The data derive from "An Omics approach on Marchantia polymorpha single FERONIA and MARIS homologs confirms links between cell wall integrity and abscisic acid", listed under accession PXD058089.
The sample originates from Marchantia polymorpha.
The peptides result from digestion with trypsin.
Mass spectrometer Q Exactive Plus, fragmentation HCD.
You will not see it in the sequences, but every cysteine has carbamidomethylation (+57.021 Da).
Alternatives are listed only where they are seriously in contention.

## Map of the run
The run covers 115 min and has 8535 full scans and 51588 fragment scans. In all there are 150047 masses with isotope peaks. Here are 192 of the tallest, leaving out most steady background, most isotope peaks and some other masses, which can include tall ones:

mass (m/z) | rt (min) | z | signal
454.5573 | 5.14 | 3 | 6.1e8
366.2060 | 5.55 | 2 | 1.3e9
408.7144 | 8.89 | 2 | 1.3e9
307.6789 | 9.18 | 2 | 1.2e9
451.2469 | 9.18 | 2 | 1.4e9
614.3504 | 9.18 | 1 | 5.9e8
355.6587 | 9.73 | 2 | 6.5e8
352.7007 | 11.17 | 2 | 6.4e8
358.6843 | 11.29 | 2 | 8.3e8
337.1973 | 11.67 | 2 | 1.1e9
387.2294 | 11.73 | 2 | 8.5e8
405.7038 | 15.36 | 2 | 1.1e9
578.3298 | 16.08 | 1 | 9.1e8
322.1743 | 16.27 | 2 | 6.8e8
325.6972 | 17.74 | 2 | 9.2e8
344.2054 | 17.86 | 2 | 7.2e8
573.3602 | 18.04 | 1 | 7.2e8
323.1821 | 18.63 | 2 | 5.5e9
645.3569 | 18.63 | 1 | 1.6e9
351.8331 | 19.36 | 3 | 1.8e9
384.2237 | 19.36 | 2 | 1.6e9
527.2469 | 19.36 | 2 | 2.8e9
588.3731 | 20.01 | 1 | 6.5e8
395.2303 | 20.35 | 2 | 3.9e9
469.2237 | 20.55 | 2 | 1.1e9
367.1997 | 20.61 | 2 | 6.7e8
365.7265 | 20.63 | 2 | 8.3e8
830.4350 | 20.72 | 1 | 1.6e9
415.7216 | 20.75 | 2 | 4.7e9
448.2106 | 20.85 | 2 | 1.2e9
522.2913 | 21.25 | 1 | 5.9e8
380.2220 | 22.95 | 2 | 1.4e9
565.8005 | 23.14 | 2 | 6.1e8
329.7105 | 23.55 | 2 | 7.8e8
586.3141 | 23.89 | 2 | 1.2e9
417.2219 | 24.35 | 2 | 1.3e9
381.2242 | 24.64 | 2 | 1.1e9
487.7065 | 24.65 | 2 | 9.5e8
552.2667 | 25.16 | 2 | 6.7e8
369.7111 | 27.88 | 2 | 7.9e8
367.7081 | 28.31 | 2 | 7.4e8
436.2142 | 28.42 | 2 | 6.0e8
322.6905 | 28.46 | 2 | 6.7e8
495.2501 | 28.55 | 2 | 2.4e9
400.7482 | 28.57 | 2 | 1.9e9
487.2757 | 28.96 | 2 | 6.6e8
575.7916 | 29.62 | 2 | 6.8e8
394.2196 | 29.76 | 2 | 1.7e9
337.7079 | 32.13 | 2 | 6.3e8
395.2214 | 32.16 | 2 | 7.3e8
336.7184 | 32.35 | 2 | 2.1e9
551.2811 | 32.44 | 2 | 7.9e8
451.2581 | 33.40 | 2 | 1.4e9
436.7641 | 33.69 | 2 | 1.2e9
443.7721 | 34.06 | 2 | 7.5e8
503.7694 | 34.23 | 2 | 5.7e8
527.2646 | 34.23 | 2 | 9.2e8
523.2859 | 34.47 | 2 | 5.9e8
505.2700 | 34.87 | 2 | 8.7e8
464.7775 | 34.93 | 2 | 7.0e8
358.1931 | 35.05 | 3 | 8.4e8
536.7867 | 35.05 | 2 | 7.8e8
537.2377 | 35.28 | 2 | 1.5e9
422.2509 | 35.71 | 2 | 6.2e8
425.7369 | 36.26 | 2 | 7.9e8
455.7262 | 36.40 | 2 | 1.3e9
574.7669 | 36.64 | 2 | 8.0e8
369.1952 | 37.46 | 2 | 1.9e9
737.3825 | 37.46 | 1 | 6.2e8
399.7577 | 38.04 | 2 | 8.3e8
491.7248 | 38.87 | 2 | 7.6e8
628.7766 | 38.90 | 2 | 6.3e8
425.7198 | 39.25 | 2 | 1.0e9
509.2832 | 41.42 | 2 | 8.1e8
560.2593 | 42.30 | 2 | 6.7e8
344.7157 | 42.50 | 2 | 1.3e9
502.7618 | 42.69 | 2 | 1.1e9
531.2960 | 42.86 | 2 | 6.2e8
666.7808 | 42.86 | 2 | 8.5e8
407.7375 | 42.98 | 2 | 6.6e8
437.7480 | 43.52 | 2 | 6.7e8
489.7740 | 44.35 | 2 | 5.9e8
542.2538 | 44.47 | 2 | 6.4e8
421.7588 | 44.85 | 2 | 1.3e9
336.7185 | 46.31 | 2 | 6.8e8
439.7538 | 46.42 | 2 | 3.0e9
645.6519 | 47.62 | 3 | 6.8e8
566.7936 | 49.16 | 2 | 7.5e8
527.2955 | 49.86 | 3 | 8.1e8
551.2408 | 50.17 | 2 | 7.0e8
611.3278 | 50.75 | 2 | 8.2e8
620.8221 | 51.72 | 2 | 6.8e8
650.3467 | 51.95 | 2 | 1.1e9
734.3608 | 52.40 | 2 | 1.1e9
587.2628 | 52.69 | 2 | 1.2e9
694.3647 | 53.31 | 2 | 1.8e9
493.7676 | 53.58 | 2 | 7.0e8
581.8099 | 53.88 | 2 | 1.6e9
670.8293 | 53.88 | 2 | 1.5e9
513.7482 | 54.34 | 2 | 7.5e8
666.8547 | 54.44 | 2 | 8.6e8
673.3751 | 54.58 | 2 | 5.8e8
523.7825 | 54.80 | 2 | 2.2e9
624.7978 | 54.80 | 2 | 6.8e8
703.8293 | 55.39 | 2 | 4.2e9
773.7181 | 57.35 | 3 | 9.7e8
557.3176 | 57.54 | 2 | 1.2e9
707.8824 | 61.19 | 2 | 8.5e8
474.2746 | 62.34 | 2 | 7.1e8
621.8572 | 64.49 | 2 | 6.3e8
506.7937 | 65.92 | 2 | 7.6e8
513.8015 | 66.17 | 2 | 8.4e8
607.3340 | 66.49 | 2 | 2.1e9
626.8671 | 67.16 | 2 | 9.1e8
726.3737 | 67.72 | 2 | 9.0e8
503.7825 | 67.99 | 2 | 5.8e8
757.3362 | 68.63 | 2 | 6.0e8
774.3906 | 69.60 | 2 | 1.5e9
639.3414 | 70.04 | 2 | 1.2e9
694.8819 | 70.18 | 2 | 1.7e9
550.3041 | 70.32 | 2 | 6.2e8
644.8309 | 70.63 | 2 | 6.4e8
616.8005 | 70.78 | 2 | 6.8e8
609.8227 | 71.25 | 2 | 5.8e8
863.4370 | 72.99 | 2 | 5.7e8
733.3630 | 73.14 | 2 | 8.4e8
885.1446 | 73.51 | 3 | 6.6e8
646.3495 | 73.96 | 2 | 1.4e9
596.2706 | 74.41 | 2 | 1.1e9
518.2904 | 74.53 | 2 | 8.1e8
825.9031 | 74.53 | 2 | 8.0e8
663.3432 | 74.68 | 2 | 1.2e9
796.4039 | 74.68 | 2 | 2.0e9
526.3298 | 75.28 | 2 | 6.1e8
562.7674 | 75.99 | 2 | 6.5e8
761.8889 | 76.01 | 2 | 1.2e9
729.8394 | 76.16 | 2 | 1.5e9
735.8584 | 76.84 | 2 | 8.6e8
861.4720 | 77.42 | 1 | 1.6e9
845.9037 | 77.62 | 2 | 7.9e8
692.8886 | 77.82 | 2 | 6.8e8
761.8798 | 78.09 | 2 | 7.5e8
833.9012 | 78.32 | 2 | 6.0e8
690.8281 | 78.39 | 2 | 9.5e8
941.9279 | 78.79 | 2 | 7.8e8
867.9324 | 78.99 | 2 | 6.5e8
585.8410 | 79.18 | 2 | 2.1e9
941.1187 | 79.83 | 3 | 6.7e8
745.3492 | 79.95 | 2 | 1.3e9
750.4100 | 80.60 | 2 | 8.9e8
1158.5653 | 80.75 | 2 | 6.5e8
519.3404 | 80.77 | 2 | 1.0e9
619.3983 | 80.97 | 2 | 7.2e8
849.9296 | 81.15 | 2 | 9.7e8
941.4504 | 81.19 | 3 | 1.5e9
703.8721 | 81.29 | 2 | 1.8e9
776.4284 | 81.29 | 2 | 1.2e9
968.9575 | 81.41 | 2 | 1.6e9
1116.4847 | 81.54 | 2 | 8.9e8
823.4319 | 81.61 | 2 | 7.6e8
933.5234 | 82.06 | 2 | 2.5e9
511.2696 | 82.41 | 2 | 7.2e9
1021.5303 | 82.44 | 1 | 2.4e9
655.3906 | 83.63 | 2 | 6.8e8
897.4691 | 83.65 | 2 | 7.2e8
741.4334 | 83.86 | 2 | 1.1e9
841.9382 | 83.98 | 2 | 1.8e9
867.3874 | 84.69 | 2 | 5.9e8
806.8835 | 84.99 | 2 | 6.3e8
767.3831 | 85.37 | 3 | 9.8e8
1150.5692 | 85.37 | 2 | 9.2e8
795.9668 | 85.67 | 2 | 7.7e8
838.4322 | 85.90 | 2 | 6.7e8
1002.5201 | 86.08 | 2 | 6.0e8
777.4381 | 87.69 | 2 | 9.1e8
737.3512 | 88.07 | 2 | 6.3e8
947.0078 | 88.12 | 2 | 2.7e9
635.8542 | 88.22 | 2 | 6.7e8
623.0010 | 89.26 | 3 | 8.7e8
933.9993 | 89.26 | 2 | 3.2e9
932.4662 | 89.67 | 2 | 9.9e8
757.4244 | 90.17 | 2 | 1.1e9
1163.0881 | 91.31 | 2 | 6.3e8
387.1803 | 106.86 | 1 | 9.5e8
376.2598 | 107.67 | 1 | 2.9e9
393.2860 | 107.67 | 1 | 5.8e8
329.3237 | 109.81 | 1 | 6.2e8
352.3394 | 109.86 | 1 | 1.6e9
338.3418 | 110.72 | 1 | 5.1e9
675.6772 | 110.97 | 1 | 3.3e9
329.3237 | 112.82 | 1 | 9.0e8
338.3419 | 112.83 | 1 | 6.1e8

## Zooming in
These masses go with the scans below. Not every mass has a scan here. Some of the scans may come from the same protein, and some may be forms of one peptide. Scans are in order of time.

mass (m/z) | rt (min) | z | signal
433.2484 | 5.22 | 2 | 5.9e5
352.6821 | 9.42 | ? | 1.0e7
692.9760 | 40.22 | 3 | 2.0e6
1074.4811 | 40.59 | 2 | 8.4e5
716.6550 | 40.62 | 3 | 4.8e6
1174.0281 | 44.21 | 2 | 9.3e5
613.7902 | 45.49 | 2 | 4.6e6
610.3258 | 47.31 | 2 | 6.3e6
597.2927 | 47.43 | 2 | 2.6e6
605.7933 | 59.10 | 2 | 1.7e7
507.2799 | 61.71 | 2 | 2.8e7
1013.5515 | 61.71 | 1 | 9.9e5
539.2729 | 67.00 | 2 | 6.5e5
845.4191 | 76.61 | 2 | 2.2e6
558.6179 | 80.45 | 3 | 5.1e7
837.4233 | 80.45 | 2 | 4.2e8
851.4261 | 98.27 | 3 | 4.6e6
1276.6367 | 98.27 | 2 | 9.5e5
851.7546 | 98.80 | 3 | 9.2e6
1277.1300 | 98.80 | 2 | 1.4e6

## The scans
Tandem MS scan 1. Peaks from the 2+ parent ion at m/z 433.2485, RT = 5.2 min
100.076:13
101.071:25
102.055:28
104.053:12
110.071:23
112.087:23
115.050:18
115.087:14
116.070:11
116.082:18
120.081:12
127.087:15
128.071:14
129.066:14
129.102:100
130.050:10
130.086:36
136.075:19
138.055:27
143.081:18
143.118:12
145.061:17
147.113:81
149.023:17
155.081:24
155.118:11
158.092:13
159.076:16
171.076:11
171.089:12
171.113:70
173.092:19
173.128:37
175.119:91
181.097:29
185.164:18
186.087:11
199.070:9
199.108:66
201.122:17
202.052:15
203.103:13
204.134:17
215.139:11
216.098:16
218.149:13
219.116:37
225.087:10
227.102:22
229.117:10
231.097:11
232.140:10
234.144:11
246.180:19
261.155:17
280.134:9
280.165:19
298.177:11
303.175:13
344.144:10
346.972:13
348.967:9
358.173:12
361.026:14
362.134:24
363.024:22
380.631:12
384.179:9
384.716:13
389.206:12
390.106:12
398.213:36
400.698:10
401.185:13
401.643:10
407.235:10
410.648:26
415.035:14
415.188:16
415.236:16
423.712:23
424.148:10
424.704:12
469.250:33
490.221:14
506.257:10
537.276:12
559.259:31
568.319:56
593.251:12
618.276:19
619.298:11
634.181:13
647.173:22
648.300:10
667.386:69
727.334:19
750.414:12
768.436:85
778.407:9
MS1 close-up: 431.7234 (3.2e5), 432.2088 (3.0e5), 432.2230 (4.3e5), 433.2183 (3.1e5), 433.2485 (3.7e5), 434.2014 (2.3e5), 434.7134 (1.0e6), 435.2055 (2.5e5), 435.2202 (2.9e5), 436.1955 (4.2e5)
Candidate peptides:
1. PTVVAHGGK (confidence 99%)
Peak identities:
| m/z | ion |
|---|---|
| 129.10 | y1-18 |
| 768.44 | y8 |
| 147.11 | y1 |
| 171.11 | a2 |
| 667.39 | y7 |
| 199.11 | b2 |
| 568.32 | y6 |
| 398.21 | y4 |
| 130.09 | y1-17 |
| 469.25 | y5 |
| 181.10 | b2-18 |
| 110.07 | Imm-H |
| 280.17 | b3-18 |
| 261.16 | y3 |
| 204.13 | y2 |
| 303.18 | b6(2+) |
| 384.72 | y8(2+) |
| 298.18 | b3 |

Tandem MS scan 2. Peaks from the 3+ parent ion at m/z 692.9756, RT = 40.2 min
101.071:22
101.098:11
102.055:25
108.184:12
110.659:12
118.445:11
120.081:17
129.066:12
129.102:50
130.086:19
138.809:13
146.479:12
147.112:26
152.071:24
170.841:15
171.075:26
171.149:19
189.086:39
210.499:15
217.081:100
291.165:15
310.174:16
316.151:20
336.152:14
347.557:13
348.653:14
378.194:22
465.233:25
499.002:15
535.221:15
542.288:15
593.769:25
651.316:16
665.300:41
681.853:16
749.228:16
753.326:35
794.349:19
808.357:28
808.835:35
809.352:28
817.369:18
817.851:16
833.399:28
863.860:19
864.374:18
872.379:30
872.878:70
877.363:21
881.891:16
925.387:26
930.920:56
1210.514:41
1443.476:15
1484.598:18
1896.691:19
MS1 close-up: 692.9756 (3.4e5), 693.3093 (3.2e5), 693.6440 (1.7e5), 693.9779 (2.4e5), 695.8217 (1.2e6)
Candidate peptides:
1. TDVQQTGHGVEMEAESSGSK (confidence 99%)
Peak identities:
| m/z | ion |
|---|---|
| 217.08 | b2 |
| 872.88 | y17-17(2+) |
| 930.92 | y18(2+) |
| 129.10 | y1-18 |
| 1210.51 | y12 |
| 665.30 | y7 |
| 189.09 | a2 |
| 753.33 | y15(2+) |
| 808.84 | y16-17(2+) |
| 872.38 | y17-18(2+) |
| 808.36 | y16-18(2+) |
| 147.11 | y1 |
| 925.39 | y9 |
| 465.23 | y5 |
| 102.06 | Imm-E |
| 378.19 | y4 |
| 101.07 | Imm-Q |
| 316.15 | b3 |
| 130.09 | y1-17 |
| 794.35 | y8 |
| 291.17 | y3 |

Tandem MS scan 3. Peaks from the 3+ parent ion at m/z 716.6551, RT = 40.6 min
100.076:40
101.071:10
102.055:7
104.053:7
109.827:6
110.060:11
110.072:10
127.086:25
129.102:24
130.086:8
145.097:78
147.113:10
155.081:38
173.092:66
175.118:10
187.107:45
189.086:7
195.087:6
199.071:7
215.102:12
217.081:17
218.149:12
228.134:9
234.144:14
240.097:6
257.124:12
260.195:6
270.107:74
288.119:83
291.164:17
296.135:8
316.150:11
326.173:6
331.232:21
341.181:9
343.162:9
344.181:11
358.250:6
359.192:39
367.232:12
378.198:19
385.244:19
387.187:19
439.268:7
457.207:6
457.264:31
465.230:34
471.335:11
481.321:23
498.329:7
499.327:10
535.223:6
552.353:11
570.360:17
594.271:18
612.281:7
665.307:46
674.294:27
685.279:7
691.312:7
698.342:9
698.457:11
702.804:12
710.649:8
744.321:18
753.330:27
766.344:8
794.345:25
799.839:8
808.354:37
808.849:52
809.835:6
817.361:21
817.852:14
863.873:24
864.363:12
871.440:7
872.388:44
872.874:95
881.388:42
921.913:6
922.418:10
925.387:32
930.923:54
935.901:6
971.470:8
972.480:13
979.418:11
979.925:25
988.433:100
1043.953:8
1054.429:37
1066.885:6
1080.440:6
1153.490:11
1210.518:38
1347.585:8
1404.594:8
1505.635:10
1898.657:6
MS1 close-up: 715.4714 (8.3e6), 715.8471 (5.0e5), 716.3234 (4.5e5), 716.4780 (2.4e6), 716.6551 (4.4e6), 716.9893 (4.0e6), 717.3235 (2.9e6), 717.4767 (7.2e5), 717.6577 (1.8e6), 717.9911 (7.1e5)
Relative to scan 2, the neutral mass is about 71.04 Da heavier. Shared peaks include that scan's y4, y5, y7, y8, y9, y12, y15(2+) and y18(2+). Shifted by that mass: that scan's b2 to 288.12 (b3 here), b3 to 387.19 (b4 here).
Candidate peptides:
1. ATDVQQTGHGVEMEAESSGSK (confidence 99%)
Peak identities:
| m/z | ion |
|---|---|
| 988.43 | y19(2+) |
| 872.87 | y17-17(2+) |
| 288.12 | b3 |
| 145.10 | a2 |
| 270.11 | b3-18 |
| 173.09 | b2 |
| 930.92 | y18(2+) |
| 808.85 | y16-17(2+) |
| 665.31 | y7 |
| 187.11 | internal-DV-28 |
| 872.39 | y17-18(2+) |
| 881.39 | y17(2+) |
| 359.19 | a4 |
| 1210.52 | y12 |
| 155.08 | b2-18 |
| 1054.43 | y10 |
| 808.35 | y16-18(2+) |
| 465.23 | y5 |
| 925.39 | y9 |
| 753.33 | y15(2+) |
| 674.29 | y13(2+) |
| 979.93 | y19-17(2+) |
| 794.35 | y8 |
| 129.10 | y1-18 |
| 817.36 | y16(2+) |
| 378.20 | y4 |
| 387.19 | b4 |
| 594.27 | y6 |
| 744.32 | y15-18(2+) |
| 291.16 | y3 |
| 217.08 | internal-TD |
| 234.14 | y2 |
| 257.12 | internal-QQ |
| 702.80 | y14(2+) |
| 215.10 | internal-DV |
| 1153.49 | y11 |
| 979.42 | y19-18(2+) |
| 316.15 | internal-TDV |
| 922.42 | y18-17(2+) |
| 101.07 | Imm-Q |
| 1505.64 | y15 |
| 147.11 | y1 |
| 110.07 | Imm-H |
| 228.13 | internal-VQ |
| 343.16 | internal-DVQ |
| 130.09 | y1-17 |
| 1404.59 | y14 |
| 1347.59 | y13 |
| 296.14 | internal-TGH |
| 710.65 | precursor-18(3+) |
| 199.07 | internal-TD-18 |
| 102.06 | Imm-E |
| 104.05 | Imm-M |
| 612.28 | b12(2+) |
| 189.09 | internal-TD-28 |
| 921.91 | y18-18(2+) |
| 195.09 | internal-GH |

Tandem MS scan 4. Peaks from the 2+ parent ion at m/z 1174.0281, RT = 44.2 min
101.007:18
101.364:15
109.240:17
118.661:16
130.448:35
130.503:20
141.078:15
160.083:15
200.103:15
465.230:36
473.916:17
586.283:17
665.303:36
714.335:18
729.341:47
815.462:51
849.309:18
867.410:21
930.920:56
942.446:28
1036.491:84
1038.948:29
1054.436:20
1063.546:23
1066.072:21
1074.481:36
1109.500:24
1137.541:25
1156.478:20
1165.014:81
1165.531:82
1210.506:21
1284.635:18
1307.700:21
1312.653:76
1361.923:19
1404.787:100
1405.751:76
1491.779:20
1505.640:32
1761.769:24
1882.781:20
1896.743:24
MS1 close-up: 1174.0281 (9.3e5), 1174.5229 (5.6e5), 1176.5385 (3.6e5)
Compared with scan 3, this peptide measures about 199.10 Da heavier. Recurring here: that scan's y5, y7, y10, y12, y15 and y18(2+). Moved by the same mass: that scan's b4 to 586.28 (b6 here).
Candidate peptides:
1. AQATDVQQTGHGVEMEAESSGSK (confidence 90%)
Peak identities:
| m/z | ion |
|---|---|
| 1165.53 | precursor-17(2+) |
| 1165.01 | precursor-18(2+) |
| 930.92 | y18(2+) |
| 665.30 | y7 |
| 1074.48 | y21(2+) |
| 465.23 | y5 |
| 1505.64 | y15 |
| 1038.95 | y20(2+) |
| 1137.54 | b11 |
| 1761.77 | y17 |
| 1210.51 | y12 |
| 1054.44 | y10 |
| 714.34 | b7 |
| 586.28 | b6 |
| 200.10 | b2 |

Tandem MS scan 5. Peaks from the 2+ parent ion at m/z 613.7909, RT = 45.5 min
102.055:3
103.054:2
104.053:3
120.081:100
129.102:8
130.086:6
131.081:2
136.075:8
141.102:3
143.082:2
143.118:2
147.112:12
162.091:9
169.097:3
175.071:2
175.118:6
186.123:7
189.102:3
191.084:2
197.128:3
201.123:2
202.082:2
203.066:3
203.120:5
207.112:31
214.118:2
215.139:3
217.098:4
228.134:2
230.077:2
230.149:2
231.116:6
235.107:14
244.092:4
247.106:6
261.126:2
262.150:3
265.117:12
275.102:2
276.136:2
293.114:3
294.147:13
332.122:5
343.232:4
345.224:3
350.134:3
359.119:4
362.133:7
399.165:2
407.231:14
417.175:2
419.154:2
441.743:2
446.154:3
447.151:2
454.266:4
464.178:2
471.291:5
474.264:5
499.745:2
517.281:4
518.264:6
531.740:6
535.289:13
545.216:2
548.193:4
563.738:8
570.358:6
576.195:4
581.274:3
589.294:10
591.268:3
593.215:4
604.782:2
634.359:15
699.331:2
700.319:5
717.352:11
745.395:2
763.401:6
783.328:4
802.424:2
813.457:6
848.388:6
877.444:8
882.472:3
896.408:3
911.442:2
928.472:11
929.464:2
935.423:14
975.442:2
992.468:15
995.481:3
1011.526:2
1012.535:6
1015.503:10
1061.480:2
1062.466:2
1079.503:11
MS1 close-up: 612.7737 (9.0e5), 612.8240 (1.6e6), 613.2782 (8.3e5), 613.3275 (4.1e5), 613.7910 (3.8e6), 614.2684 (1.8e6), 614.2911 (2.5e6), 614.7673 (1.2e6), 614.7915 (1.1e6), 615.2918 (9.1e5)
Candidate peptides:
1. FSDNEVQLM[+15.9949]K (confidence 99%)
Peak identities:
| m/z | ion |
|---|---|
| 120.08 | Imm-F |
| 207.11 | a2 |
| 634.36 | y5 |
| 992.47 | y8 |
| 235.11 | b2 |
| 407.23 | y3 |
| 294.15 | y2 |
| 535.29 | y4 |
| 147.11 | y1 |
| 1079.50 | y9 |
| 928.47 | y8-64 |
| 1015.50 | y9-64 |
| 129.10 | y1-18 |
| 877.44 | y7 |
| 570.36 | y5-64 |
| 763.40 | y6 |
| 531.74 | y9-17(2+) |
| 130.09 | y1-17 |
| 518.26 | y4-17 |
| 332.12 | b3-18 |
| 471.29 | y4-64 |
| 593.22 | b5 |
| 576.20 | b5-17 |
| 217.10 | b2-18 |
| 343.23 | y3-64 |
| 517.28 | y4-18 |
| 359.12 | internal-DNE |
| 244.09 | internal-NE |
| 203.07 | internal-SD |
| 104.05 | Imm-M |
| 446.15 | internal-SDNE |
| 350.13 | b3 |
| 102.06 | Imm-E |
| 230.15 | y2-64 |
| 464.18 | b4 |
| 230.08 | internal-DN |
| 604.78 | precursor-18(2+) |
| 261.13 | internal-LM[+15.9949] |
| 975.44 | y8-17 |
| 447.15 | b4-17 |
| 202.08 | internal-DN-28 |
| 745.40 | y6-18 |
| 175.07 | internal-SD-28 |
| 228.13 | internal-VQ |
| 276.14 | y2-18 |
Probable second peptide in the scan: EYSMQDEGLR [z=2] - y1 175.12, b2 293.11, y3 345.22, y4 474.26, y5 589.29, y6 717.35, y7 848.39, y8 935.42

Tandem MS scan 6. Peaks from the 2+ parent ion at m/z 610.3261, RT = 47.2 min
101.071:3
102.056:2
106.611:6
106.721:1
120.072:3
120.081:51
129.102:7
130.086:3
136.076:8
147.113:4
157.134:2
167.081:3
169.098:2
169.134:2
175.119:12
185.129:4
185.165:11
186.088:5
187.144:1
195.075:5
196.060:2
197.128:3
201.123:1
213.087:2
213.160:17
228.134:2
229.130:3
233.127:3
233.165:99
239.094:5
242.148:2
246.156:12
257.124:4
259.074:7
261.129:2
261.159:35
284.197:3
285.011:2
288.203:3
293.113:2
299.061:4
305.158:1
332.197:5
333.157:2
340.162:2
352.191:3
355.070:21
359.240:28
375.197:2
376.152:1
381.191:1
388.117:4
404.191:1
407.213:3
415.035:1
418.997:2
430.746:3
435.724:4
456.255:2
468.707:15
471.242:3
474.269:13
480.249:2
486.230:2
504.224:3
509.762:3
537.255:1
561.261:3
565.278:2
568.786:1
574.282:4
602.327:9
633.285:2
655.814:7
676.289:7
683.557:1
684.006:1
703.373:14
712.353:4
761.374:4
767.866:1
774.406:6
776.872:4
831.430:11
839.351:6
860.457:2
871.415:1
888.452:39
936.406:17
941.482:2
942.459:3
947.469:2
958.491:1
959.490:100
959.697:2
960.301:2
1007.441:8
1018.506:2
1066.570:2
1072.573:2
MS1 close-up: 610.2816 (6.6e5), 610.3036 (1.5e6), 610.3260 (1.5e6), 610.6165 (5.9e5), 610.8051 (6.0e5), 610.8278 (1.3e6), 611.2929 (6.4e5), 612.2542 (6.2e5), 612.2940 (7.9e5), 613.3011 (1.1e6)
Candidate peptides:
1. FIAGGATQN[+0.9840]AIR (confidence 98%)
Peak identities:
| m/z | ion |
|---|---|
| 959.49 | y10 |
| 233.17 | a2 |
| 120.08 | Imm-F |
| 888.45 | y9 |
| 261.16 | b2 |
| 359.24 | y3 |
| 703.37 | y6 |
| 474.27 | y4 |
| 175.12 | y1 |
| 831.43 | y8 |
| 602.33 | y5 |
| 774.41 | y7 |
| 186.09 | internal-AGG |
| 332.20 | b3 |
| 257.12 | internal-AGGA |
| 185.13 | internal-IA |
| 435.72 | y9-18(2+) |
| 471.24 | y10-18(2+) |
| 407.21 | y8-18(2+) |
| 101.07 | Imm-Q |
| 942.46 | y10-17 |
| 288.20 | y2 |
| 352.19 | y6(2+) |
| 157.13 | internal-IA-28 |
| 941.48 | y10-18 |
| 480.25 | y10(2+) |
| 242.15 | internal-IAG |
| 1072.57 | y11 |
| 456.26 | y4-18 |

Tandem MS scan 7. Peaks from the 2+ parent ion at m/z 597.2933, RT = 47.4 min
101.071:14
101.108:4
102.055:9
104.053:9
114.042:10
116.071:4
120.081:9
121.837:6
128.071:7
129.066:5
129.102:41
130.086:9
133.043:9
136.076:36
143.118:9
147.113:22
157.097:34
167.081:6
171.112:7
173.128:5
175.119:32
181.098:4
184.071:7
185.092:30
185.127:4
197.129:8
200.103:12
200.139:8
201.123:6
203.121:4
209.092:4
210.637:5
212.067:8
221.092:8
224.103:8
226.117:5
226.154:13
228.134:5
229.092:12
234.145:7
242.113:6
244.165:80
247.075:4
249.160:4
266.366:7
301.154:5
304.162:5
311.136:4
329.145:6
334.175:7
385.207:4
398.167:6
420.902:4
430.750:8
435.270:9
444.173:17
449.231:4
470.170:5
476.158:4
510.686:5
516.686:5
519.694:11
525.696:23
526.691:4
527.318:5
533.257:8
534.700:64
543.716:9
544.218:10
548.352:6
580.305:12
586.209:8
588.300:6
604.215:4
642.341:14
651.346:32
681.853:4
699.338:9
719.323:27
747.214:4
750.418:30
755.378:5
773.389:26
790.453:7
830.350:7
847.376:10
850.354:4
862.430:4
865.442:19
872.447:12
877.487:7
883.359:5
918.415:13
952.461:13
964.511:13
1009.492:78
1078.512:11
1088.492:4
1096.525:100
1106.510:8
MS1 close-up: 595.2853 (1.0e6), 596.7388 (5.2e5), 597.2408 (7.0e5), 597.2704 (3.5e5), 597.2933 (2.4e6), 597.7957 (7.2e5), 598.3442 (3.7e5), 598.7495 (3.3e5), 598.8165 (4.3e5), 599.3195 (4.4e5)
Candidate peptides:
1. PSGSDVAYLER (confidence 99%)
Peak identities:
| m/z | ion |
|---|---|
| 1096.53 | y10 |
| 1009.49 | y9 |
| 136.08 | Imm-Y |
| 157.10 | a2 |
| 651.35 | y5 |
| 175.12 | y1 |
| 750.42 | y6 |
| 185.09 | b2 |
| 865.44 | y7 |
| 444.17 | b5 |
| 580.31 | y4 |
| 1078.51 | y10-18 |
| 102.06 | Imm-E |
| 224.10 | b3-18 |
| 334.18 | internal-VAY |
| 242.11 | b3 |
| 167.08 | b2-18 |
| 329.15 | b4 |
| 304.16 | y2 |
| 311.14 | b4-18 |

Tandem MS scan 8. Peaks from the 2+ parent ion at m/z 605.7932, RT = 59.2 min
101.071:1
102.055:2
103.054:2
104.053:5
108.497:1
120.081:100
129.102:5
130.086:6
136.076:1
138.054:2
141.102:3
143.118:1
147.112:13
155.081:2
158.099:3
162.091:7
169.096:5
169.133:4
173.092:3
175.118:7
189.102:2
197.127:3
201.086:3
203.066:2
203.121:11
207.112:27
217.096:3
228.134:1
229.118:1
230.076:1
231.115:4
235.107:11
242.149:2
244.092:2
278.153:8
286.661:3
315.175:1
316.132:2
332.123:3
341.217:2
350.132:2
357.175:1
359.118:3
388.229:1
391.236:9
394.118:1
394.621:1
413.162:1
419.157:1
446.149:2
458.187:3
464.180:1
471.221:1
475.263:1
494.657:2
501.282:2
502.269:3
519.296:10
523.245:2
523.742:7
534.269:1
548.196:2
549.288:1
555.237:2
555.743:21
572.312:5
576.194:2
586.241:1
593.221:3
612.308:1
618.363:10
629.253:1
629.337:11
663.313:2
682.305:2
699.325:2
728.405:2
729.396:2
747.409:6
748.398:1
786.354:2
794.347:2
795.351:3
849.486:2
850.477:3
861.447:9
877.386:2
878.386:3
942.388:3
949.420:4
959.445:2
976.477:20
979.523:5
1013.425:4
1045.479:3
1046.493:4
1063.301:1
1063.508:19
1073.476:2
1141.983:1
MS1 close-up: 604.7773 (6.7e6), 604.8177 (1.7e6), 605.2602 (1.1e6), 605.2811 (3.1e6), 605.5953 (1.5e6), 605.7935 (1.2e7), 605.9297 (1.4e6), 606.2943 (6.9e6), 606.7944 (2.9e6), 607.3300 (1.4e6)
Relative to scan 5, this peptide measures about 16.00 Da lighter. Recurring here: scan 5's b2, b3, b4, b5 and y1. Moved by the same mass: scan 5's y2 to 278.15, y3 to 391.24, y4 to 519.30, y5 to 618.36, y6 to 747.41.
Candidate peptides:
1. FSDNEVQLMK (confidence 99%)
Peak identities:
| m/z | ion |
|---|---|
| 120.08 | Imm-F |
| 207.11 | a2 |
| 976.48 | y8 |
| 1063.51 | y9 |
| 147.11 | y1 |
| 235.11 | b2 |
| 519.30 | y4 |
| 618.36 | y5 |
| 391.24 | y3 |
| 861.45 | y7 |
| 278.15 | y2 |
| 523.74 | y9-17(2+) |
| 747.41 | y6 |
| 130.09 | y1-17 |
| 129.10 | y1-18 |
| 104.05 | Imm-M |
| 1046.49 | y9-17 |
| 217.10 | b2-18 |
| 359.12 | internal-DNE |
| 332.12 | b3-18 |
| 502.27 | y4-17 |
| 458.19 | internal-DNEV |
| 593.22 | b5 |
| 959.45 | y8-17 |
| 576.19 | b5-17 |
| 350.13 | b3 |
| 729.40 | y6-18 |
| 244.09 | internal-NE |
| 242.15 | internal-QL |
| 102.06 | Imm-E |
| 446.15 | internal-SDNE |
| 523.25 | y9-18(2+) |
| 501.28 | y4-18 |
| 203.07 | internal-SD |
| 341.22 | internal-VQL |
| 228.13 | internal-VQ |
| 471.22 | internal-NEVQ |
| 230.08 | internal-DN |
| 101.07 | Imm-Q |
| 229.12 | internal-EV |
| 357.18 | internal-EVQ |
| 464.18 | b4 |

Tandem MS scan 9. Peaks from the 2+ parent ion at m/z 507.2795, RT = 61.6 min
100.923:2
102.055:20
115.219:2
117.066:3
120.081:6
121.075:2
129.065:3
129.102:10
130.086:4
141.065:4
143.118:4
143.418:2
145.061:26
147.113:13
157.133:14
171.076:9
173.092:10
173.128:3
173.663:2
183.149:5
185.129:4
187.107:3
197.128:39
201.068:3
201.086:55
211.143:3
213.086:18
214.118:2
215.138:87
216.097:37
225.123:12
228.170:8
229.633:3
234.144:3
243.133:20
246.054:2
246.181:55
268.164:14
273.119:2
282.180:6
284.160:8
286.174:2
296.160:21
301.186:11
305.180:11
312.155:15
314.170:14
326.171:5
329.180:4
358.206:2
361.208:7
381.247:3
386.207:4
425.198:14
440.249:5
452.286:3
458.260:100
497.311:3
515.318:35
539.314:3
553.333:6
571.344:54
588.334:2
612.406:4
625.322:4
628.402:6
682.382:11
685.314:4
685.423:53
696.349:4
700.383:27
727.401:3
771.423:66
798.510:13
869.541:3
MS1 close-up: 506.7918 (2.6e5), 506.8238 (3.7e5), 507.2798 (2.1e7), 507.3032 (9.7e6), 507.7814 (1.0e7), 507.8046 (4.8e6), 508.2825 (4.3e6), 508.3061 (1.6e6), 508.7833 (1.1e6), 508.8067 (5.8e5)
Candidate peptides:
1. ELAELPDVK (confidence 99%)
Peak identities:
| m/z | ion |
|---|---|
| 458.26 | y4 |
| 215.14 | a2 |
| 771.42 | y7 |
| 246.18 | y2 |
| 201.09 | internal-AE |
| 571.34 | y5 |
| 700.38 | y6 |
| 296.16 | b3-18 |
| 102.06 | a1 |
| 243.13 | b2 |
| 213.09 | internal-PD |
| 312.16 | internal-PDV |
| 157.13 | internal-LA-28 |
| 425.20 | b4-18 |
| 314.17 | b3 |
| 147.11 | y1 |
| 225.12 | b2-18 |
| 682.38 | y6-18 |
| 173.09 | internal-AE-28 |
| 129.10 | y1-18 |
| 228.17 | y2-18 |
| 361.21 | y3 |
| 553.33 | y5-18 |
| 326.17 | internal-LPD |
| 183.15 | internal-LP-28 |
| 440.25 | y4-18 |
| 130.09 | y1-17 |
| 185.13 | internal-LA |
| 229.63 | y4(2+) |
| 211.14 | internal-LP |
| 286.17 | y5(2+) |

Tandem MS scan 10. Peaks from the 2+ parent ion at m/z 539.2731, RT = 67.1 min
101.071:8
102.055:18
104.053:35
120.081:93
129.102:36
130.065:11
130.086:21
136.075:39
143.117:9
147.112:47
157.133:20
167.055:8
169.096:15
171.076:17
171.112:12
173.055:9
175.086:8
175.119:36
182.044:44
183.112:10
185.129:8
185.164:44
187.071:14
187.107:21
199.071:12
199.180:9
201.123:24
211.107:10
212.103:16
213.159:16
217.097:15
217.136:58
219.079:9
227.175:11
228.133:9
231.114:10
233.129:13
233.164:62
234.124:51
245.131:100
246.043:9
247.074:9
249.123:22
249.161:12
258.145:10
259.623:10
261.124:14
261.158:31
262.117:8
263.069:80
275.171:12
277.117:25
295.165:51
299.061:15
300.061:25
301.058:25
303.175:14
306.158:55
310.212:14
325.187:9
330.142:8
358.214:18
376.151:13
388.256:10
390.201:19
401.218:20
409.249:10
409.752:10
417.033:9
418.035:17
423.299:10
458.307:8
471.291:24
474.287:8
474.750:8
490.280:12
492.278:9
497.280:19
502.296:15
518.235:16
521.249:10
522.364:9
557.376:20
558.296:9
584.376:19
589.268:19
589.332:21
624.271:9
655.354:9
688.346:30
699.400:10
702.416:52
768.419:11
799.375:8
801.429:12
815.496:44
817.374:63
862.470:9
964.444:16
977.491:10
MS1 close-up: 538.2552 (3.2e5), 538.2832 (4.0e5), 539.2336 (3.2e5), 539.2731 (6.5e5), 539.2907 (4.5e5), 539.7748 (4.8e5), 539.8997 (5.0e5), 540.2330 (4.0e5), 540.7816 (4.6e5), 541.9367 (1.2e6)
Candidate peptides:
1. IFEVAPDMR (confidence 99%)
Peak identities:
| m/z | ion |
|---|---|
| 120.08 | Imm-F |
| 817.37 | y7 |
| 233.16 | a2 |
| 306.16 | y2 |
| 175.12 | y1 |
| 104.05 | Imm-M |
| 261.16 | b2 |
| 688.35 | y6 |
| 390.20 | b3 |
| 589.27 | y5 |
| 102.06 | Imm-E |
| 964.44 | y8 |
| 518.24 | y4 |
| 259.62 | y4(2+) |
| 799.38 | y7-18 |

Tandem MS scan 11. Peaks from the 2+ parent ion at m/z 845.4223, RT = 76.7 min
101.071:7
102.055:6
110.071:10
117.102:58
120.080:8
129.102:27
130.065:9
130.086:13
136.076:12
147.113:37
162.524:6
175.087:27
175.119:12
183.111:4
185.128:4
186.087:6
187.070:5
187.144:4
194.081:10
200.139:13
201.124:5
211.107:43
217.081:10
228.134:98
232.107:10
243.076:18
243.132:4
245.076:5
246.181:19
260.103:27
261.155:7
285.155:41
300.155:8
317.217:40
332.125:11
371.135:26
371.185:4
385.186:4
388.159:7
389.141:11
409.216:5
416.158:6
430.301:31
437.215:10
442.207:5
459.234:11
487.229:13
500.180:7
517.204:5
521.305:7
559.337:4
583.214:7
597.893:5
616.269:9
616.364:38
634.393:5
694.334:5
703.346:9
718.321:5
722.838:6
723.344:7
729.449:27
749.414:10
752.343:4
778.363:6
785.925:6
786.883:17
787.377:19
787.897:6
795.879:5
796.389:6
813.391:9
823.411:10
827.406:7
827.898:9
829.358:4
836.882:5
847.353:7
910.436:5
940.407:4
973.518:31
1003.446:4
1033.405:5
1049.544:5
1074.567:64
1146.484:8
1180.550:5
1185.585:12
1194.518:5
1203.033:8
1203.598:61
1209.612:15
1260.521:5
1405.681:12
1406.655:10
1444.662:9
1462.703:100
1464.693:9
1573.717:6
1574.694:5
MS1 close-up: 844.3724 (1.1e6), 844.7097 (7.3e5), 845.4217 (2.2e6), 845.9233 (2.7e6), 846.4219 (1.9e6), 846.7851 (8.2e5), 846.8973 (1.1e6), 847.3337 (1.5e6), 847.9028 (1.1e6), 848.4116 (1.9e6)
Candidate peptides:
1. VQGW[+15.9949]ETEDLGEIAVK (confidence 90%)
Peak identities:
| m/z | ion |
|---|---|
| 1462.70 | y13 |
| 228.13 | b2 |
| 1074.57 | y10 |
| 1203.60 | y11 |
| 211.11 | b2-17 |
| 285.16 | b3 |
| 317.22 | y3 |
| 616.36 | y6 |
| 147.11 | y1 |
| 430.30 | y4 |
| 973.52 | y9 |
| 260.10 | internal-GW[+15.9949] |
| 729.45 | y7 |
| 129.10 | y1-18 |
| 787.38 | y14-17(2+) |
| 246.18 | y2 |
| 786.88 | y14-18(2+) |
| 130.09 | y1-17 |
| 200.14 | a2 |
| 487.23 | b4 |
| 1405.68 | y12 |
| 459.23 | a4 |
| 332.13 | internal-W[+15.9949]E |
| 217.08 | internal-ED-28 |
| 232.11 | internal-GW[+15.9949]-28 |
| 1444.66 | b13 |
| 703.35 | y12(2+) |
| 616.27 | b5 |
| 300.16 | internal-LGE |
| 388.16 | internal-QGW[+15.9949] |
| 723.34 | y13-17(2+) |
| 101.07 | Imm-Q |
| 186.09 | internal-QG |
| 102.06 | Imm-E |
| 187.07 | internal-GE |
| 694.33 | y12-18(2+) |
| 795.88 | y14(2+) |
| 517.20 | internal-QGW[+15.9949]E |
| 245.08 | internal-ED |
| 185.13 | internal-IA |
| 243.13 | internal-EI |

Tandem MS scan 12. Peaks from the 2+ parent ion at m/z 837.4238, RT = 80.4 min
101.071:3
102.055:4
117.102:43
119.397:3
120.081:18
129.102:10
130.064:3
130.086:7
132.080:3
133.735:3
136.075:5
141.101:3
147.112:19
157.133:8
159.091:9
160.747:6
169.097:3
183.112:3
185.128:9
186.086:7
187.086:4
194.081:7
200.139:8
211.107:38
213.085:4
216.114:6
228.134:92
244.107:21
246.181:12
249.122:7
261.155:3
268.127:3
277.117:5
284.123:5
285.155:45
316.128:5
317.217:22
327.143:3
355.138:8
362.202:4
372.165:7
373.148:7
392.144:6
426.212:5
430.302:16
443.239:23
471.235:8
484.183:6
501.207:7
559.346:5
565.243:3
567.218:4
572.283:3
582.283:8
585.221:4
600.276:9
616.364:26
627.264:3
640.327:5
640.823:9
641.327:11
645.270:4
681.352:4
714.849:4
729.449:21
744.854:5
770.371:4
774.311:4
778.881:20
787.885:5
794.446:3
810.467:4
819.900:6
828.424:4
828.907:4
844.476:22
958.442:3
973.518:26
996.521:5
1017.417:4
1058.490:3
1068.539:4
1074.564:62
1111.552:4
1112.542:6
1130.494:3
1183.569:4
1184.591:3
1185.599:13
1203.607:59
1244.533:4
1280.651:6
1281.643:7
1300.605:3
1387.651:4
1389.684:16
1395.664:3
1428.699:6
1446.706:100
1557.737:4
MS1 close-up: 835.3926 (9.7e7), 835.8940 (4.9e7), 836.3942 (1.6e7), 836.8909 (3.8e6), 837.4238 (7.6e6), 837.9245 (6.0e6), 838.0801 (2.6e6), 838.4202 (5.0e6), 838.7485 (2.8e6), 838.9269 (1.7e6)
Relative to scan 11, the neutral mass is about 16.00 Da lighter. Recurring here: that scan's y2, y3, y4, y6, y7, y9, y10 and y11. Shifted by that mass, divided by the ion's charge: scan 11's b4 to 471.24, b5 to 600.28, y12 to 1389.68, y13 to 1446.71, y14(2+) to 787.89.
Candidate peptides:
1. VQGWETEDLGEIAVK (confidence 99%)
Peak identities:
| m/z | ion |
|---|---|
| 1446.71 | y13 |
| 228.13 | b2 |
| 1074.56 | y10 |
| 1203.61 | y11 |
| 285.16 | b3 |
| 211.11 | b2-17 |
| 616.36 | y6 |
| 973.52 | y9 |
| 443.24 | a4 |
| 317.22 | y3 |
| 844.48 | y8 |
| 729.45 | y7 |
| 244.11 | internal-GW |
| 778.88 | y14-18(2+) |
| 147.11 | y1 |
| 430.30 | y4 |
| 1389.68 | y12 |
| 1185.60 | y11-18 |
| 246.18 | y2 |
| 129.10 | y1-18 |
| 159.09 | Imm-W |
| 600.28 | b5 |
| 185.13 | internal-IA |
| 200.14 | a2 |
| 157.13 | internal-IA-28 |
| 471.24 | b4 |
| 355.14 | internal-GWE-18 |
| 186.09 | internal-QG |
| 373.15 | internal-GWE |
| 372.17 | internal-QGW |
| 501.21 | internal-QGWE |
| 130.09 | y1-17 |
| 216.11 | internal-GW-28 |
| 1428.70 | y13-18 |
| 316.13 | internal-WE |
| 787.89 | y14(2+) |
| 559.35 | y5 |
| 1244.53 | b11 |
| 714.85 | y13-18(2+) |
| 1557.74 | y14-17 |
| 102.06 | Imm-E |
| 828.91 | precursor-17(2+) |
| 101.07 | Imm-Q |
| 268.13 | b3-17 |
| 572.28 | a5 |

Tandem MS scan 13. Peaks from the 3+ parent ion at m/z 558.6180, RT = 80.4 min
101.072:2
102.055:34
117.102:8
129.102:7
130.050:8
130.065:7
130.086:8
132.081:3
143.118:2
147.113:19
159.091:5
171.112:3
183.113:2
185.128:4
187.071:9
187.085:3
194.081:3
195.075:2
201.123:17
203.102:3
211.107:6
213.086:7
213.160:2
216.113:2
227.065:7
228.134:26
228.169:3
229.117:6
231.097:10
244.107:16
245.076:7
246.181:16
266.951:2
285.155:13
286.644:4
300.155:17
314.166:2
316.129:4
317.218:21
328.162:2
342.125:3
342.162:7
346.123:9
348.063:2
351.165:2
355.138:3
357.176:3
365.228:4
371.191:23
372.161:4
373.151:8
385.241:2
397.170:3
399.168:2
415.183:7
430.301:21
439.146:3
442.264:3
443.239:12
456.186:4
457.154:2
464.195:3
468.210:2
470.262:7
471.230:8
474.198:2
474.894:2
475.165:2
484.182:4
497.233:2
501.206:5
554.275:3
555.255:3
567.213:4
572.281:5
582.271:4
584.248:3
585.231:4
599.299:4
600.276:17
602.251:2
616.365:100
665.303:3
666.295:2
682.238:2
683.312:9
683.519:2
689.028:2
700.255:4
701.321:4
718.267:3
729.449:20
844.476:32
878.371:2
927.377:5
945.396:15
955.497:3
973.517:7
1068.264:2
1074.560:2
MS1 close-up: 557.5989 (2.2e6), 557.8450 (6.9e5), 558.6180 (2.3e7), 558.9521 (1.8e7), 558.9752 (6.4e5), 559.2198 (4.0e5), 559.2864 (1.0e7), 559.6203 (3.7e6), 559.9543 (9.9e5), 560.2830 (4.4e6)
The same neutral mass as scan 12, at another charge and at about the same time. Recurring here: scan 12's y2, y3, y4, y6, y7, y8, y9 and y10.
Candidate peptides:
1. VQGWETEDLGEIAVK (confidence 99%)
Peak identities:
| m/z | ion |
|---|---|
| 616.37 | y6 |
| 102.06 | Imm-E |
| 844.48 | y8 |
| 228.13 | b2 |
| 371.19 | internal-GEIA |
| 430.30 | y4 |
| 317.22 | y3 |
| 729.45 | y7 |
| 147.11 | y1 |
| 300.16 | internal-LGE |
| 201.12 | internal-DL-28 |
| 600.28 | b5 |
| 246.18 | y2 |
| 244.11 | internal-GW |
| 945.40 | b8 |
| 285.16 | b3 |
| 443.24 | a4 |
| 231.10 | internal-ET |
| 683.31 | b6-18 |
| 346.12 | internal-TED |
| 187.07 | internal-GE |
| 130.09 | y1-17 |
| 373.15 | internal-GWE |
| 471.23 | b4 |
| 245.08 | internal-ED |
| 973.52 | y9 |
| 213.09 | internal-ET-18 |
| 227.07 | internal-ED-18 |
| 415.18 | internal-EDLG |
| 129.10 | y1-18 |
| 229.12 | internal-DL |
| 211.11 | b2-17 |
| 572.28 | a5 |
| 927.38 | b8-18 |
| 501.21 | internal-QGWE |
| 159.09 | Imm-W |
| 582.27 | b5-18 |
| 365.23 | y7(2+) |
| 701.32 | b6 |
| 185.13 | internal-IA |
| 316.13 | internal-WE |
| 171.11 | internal-LG |
| 203.10 | internal-ET-28 |
| 355.14 | internal-GWE-18 |
| 228.17 | y2-18 |
| 143.12 | internal-LG-28 |
| 1074.56 | y10 |
| 216.11 | internal-GW-28 |
| 474.20 | internal-GWET |
| 475.17 | internal-ETED |
| 101.07 | Imm-Q |

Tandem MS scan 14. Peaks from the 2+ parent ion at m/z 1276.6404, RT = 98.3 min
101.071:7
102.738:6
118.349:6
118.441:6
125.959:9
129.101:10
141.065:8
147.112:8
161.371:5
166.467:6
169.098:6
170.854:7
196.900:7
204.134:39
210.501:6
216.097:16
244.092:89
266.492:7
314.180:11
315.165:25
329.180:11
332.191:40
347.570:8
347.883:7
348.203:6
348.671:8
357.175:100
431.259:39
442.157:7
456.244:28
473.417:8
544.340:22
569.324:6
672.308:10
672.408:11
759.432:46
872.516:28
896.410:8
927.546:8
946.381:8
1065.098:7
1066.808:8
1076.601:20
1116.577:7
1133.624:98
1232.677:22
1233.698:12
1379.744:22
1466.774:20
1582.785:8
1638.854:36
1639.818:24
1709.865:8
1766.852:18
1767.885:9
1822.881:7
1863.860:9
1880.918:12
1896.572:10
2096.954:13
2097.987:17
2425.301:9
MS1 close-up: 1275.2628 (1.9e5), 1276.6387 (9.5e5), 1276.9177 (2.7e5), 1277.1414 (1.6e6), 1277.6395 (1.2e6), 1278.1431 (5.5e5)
Candidate peptides:
1. NEIVDTNGAGDSFVGGFLSQLVQGK (confidence 99%)
Peak identities:
| m/z | ion |
|---|---|
| 357.18 | b3 |
| 1133.62 | y11 |
| 244.09 | b2 |
| 759.43 | y7 |
| 332.19 | y3 |
| 431.26 | y4 |
| 204.13 | y2 |
| 1638.85 | y16 |
| 872.52 | y8 |
| 456.24 | b4 |
| 315.17 | y3-17 |
| 544.34 | y5 |
| 1232.68 | y12 |
| 1379.74 | y13 |
| 1076.60 | y10 |
| 1466.77 | y14 |
| 216.10 | a2 |
| 1880.92 | y19 |
| 314.18 | y3-18 |
| 672.41 | y6 |
| 329.18 | a3 |
| 129.10 | y1-18 |
| 672.31 | b6 |
| 1863.86 | b19-17 |
| 1709.87 | y17 |
| 147.11 | y1 |
| 896.41 | b9-18 |
| 1116.58 | y11-17 |
| 101.07 | Imm-Q |

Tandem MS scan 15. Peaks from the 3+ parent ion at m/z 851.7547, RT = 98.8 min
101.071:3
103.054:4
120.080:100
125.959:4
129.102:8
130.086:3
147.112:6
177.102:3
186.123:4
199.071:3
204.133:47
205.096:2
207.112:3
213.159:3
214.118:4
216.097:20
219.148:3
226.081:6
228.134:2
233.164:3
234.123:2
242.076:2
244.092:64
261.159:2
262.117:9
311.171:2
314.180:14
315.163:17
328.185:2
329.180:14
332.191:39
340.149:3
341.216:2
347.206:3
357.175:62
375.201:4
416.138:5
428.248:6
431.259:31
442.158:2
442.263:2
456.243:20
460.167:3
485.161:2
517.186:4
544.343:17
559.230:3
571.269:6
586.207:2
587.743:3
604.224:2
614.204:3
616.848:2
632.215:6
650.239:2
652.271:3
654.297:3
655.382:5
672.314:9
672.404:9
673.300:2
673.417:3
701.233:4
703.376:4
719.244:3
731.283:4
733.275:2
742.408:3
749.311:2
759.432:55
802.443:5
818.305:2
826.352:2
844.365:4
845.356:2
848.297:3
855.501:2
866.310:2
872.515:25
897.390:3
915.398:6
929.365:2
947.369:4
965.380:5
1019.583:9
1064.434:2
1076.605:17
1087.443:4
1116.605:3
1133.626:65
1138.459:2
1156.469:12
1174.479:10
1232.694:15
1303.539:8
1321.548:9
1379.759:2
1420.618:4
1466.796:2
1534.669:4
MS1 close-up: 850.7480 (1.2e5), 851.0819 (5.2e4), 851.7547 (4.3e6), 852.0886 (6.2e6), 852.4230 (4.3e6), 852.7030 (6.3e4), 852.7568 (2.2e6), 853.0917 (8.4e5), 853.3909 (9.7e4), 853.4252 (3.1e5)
Relative to scan 14, this peptide measures about 0.98 Da heavier. Shared peaks include that scan's y6, y7, y8, y10, y11, y12, y13 and y14.
Candidate peptides:
1. NEIVDTN[+0.9840]GAGDSFVGGFLSQLVQGK (confidence 95%)
Peak identities:
| m/z | ion |
|---|---|
| 120.08 | Imm-F |
| 1133.63 | y11 |
| 244.09 | b2 |
| 357.18 | b3 |
| 759.43 | y7 |
| 204.13 | y2 |
| 332.19 | y3 |
| 431.26 | y4 |
| 872.52 | y8 |
| 216.10 | a2 |
| 456.24 | b4 |
| 1076.61 | y10 |
| 544.34 | y5 |
| 315.16 | y3-17 |
| 1232.69 | y12 |
| 314.18 | y3-18 |
| 329.18 | a3 |
| 1156.47 | b12-18 |
| 1174.48 | b12 |
| 672.40 | y6 |
| 1321.55 | b13 |
| 262.12 | internal-GGF |
| 1019.58 | y9 |
| 672.31 | b6 |
| 1303.54 | b13-18 |
| 129.10 | y1-18 |
| 226.08 | b2-18 |
| 915.40 | b9 |
| 428.25 | y8-17(2+) |
| 571.27 | b5 |
| 147.11 | y1 |
| 1087.44 | b11 |
| 1534.67 | b16 |
| 1420.62 | b14 |
| 214.12 | internal-VGG |
| 186.12 | y2-18 |
| 375.20 | internal-GGFL |
| 844.37 | b8 |
| 130.09 | y1-17 |
| 101.07 | Imm-Q |
| 1116.61 | y11-17 |
| 233.16 | internal-FL-28 |
| 177.10 | internal-GF-28 |
| 742.41 | y7-17 |
| 213.16 | internal-IV |
| 897.39 | b9-18 |
| 340.15 | b3-17 |
| 341.22 | internal-QLV |
| 616.85 | y12(2+) |
| 442.26 | internal-LSQL |
| 205.10 | internal-GF |
| 826.35 | b8-18 |
| 1379.76 | y13 |
| 228.13 | internal-VQ |
| 261.16 | internal-FL |
| 328.19 | internal-IVD |
| 1466.80 | y14 |

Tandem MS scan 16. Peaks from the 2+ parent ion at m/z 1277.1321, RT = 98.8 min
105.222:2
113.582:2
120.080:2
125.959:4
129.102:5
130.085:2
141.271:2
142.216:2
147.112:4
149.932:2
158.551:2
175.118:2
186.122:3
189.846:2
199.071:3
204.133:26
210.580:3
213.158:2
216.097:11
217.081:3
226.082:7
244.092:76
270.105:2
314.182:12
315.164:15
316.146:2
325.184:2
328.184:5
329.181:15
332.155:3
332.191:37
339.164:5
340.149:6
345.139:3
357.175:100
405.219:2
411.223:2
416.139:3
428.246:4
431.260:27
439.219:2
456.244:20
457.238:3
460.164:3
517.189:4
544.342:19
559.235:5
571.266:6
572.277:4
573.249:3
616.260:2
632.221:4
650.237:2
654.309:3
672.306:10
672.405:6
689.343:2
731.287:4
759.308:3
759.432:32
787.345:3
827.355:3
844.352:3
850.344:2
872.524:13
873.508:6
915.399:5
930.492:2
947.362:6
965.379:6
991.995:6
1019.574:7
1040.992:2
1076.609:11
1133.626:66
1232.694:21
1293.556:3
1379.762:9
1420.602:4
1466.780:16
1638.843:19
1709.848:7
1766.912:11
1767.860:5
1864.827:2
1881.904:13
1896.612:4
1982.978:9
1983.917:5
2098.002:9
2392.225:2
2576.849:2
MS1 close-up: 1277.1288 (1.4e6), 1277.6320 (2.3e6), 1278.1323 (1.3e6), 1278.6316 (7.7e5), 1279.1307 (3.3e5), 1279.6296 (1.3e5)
Same neutral mass as scan 15, at another charge and at about the same time. The peaks in common include that scan's y7, y8, y9, y10, y11, y12, y13 and y14.
Candidate peptides:
1. NEIVDTN[+0.9840]GAGDSFVGGFLSQLVQGK (confidence 99%)
Peak identities:
| m/z | ion |
|---|---|
| 357.18 | b3 |
| 244.09 | b2 |
| 1133.63 | y11 |
| 332.19 | y3 |
| 759.43 | y7 |
| 431.26 | y4 |
| 204.13 | y2 |
| 1232.69 | y12 |
| 456.24 | b4 |
| 1638.84 | y16 |
| 544.34 | y5 |
| 1466.78 | y14 |
| 315.16 | y3-17 |
| 329.18 | a3 |
| 1881.90 | y19 |
| 872.52 | y8 |
| 314.18 | y3-18 |
| 1076.61 | y10 |
| 216.10 | a2 |
| 1766.91 | y18 |
| 2098.00 | y21 |
| 1982.98 | y20 |
| 1379.76 | y13 |
| 1019.57 | y9 |
| 226.08 | b2-18 |
| 340.15 | b3-17 |
| 672.41 | y6 |
| 571.27 | b5 |
| 992.00 | y20(2+) |
| 129.10 | y1-18 |
| 915.40 | b9 |
| 339.16 | b3-18 |
| 328.18 | internal-IVD |
| 1420.60 | b14 |
| 428.25 | a4 |
| 147.11 | y1 |
| 217.08 | internal-DT |
| 186.12 | y2-18 |
| 199.07 | internal-DT-18 |
| 787.35 | b7 |
| 844.35 | b8 |
| 345.14 | internal-TN[+0.9840]GA |
| 654.31 | b6-18 |
| 1864.83 | b19-17 |
| 1040.99 | y21-17(2+) |
| 213.16 | internal-IV |
| 316.15 | internal-VDT |
| 120.08 | Imm-F |
| 439.22 | b4-17 |
| 130.09 | y1-17 |

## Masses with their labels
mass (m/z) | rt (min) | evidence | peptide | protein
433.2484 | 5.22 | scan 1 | PTVVAHGGK | Adenosine kinase (A0A176VX86)
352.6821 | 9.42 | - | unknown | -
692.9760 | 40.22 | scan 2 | TDVQQTGHGVEMEAESSGSK | Cupin 2 conserved barrel domain-containing protein (A0A176VLB1)
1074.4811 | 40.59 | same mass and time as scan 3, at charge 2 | ATDVQQTGHGVEMEAESSGSK | Cupin 2 conserved barrel domain-containing protein (A0A176VLB1)
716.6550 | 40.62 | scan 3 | ATDVQQTGHGVEMEAESSGSK | Cupin 2 conserved barrel domain-containing protein (A0A176VLB1)
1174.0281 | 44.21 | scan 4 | AQATDVQQTGHGVEMEAESSGSK | Cupin 2 conserved barrel domain-containing protein (A0A176VLB1)
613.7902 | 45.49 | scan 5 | FSDNEVQLM[+15.9949]K | Cupin 2 conserved barrel domain-containing protein (A0A176VLB1)
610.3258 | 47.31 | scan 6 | FIAGGATQN[+0.9840]AIR | Adenosine kinase (A0A176VX86)
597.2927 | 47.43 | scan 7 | PSGSDVAYLER | Adenosine kinase (A0A176VX86)
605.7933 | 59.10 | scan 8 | FSDNEVQLMK | Cupin 2 conserved barrel domain-containing protein (A0A176VLB1)
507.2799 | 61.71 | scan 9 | ELAELPDVK | Adenosine kinase (A0A176VX86)
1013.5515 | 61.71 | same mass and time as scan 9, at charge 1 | ELAELPDVK | Adenosine kinase (A0A176VX86)
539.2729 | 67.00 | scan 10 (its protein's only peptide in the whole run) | IFEVAPDMR | Globin domain-containing protein (A0A176WLI6) (rests on one peptide)
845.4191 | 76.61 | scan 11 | VQGW[+15.9949]ETEDLGEIAVK | Adenosine kinase (A0A176VX86)
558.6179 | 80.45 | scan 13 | VQGWETEDLGEIAVK | Adenosine kinase (A0A176VX86)
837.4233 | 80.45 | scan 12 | VQGWETEDLGEIAVK | Adenosine kinase (A0A176VX86)
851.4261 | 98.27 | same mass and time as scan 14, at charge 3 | NEIVDTNGAGDSFVGGFLSQLVQGK | Adenosine kinase (A0A176VX86)
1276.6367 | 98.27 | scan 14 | NEIVDTNGAGDSFVGGFLSQLVQGK | Adenosine kinase (A0A176VX86)
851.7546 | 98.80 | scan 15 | NEIVDTN[+0.9840]GAGDSFVGGFLSQLVQGK | Adenosine kinase (A0A176VX86)
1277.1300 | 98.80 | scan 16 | NEIVDTN[+0.9840]GAGDSFVGGFLSQLVQGK | Adenosine kinase (A0A176VX86)

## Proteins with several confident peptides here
- Scans 1, 6, 7, 9, 11, 12, 13, 14, 15 and 16: 6 peptides of Adenosine kinase (AXG93_48s1130, A0A176VX86). These scans cover residues 3-13, 57-77, 237-251, 274-282 and 294-318 of its 349 residues.
- Scans 2, 3, 4, 5 and 8: 4 peptides of Cupin 2 conserved barrel domain-containing protein (AXG93_3661s1370, A0A176VLB1). These scans cover residues 65-87 and 393-402 of its 407 residues.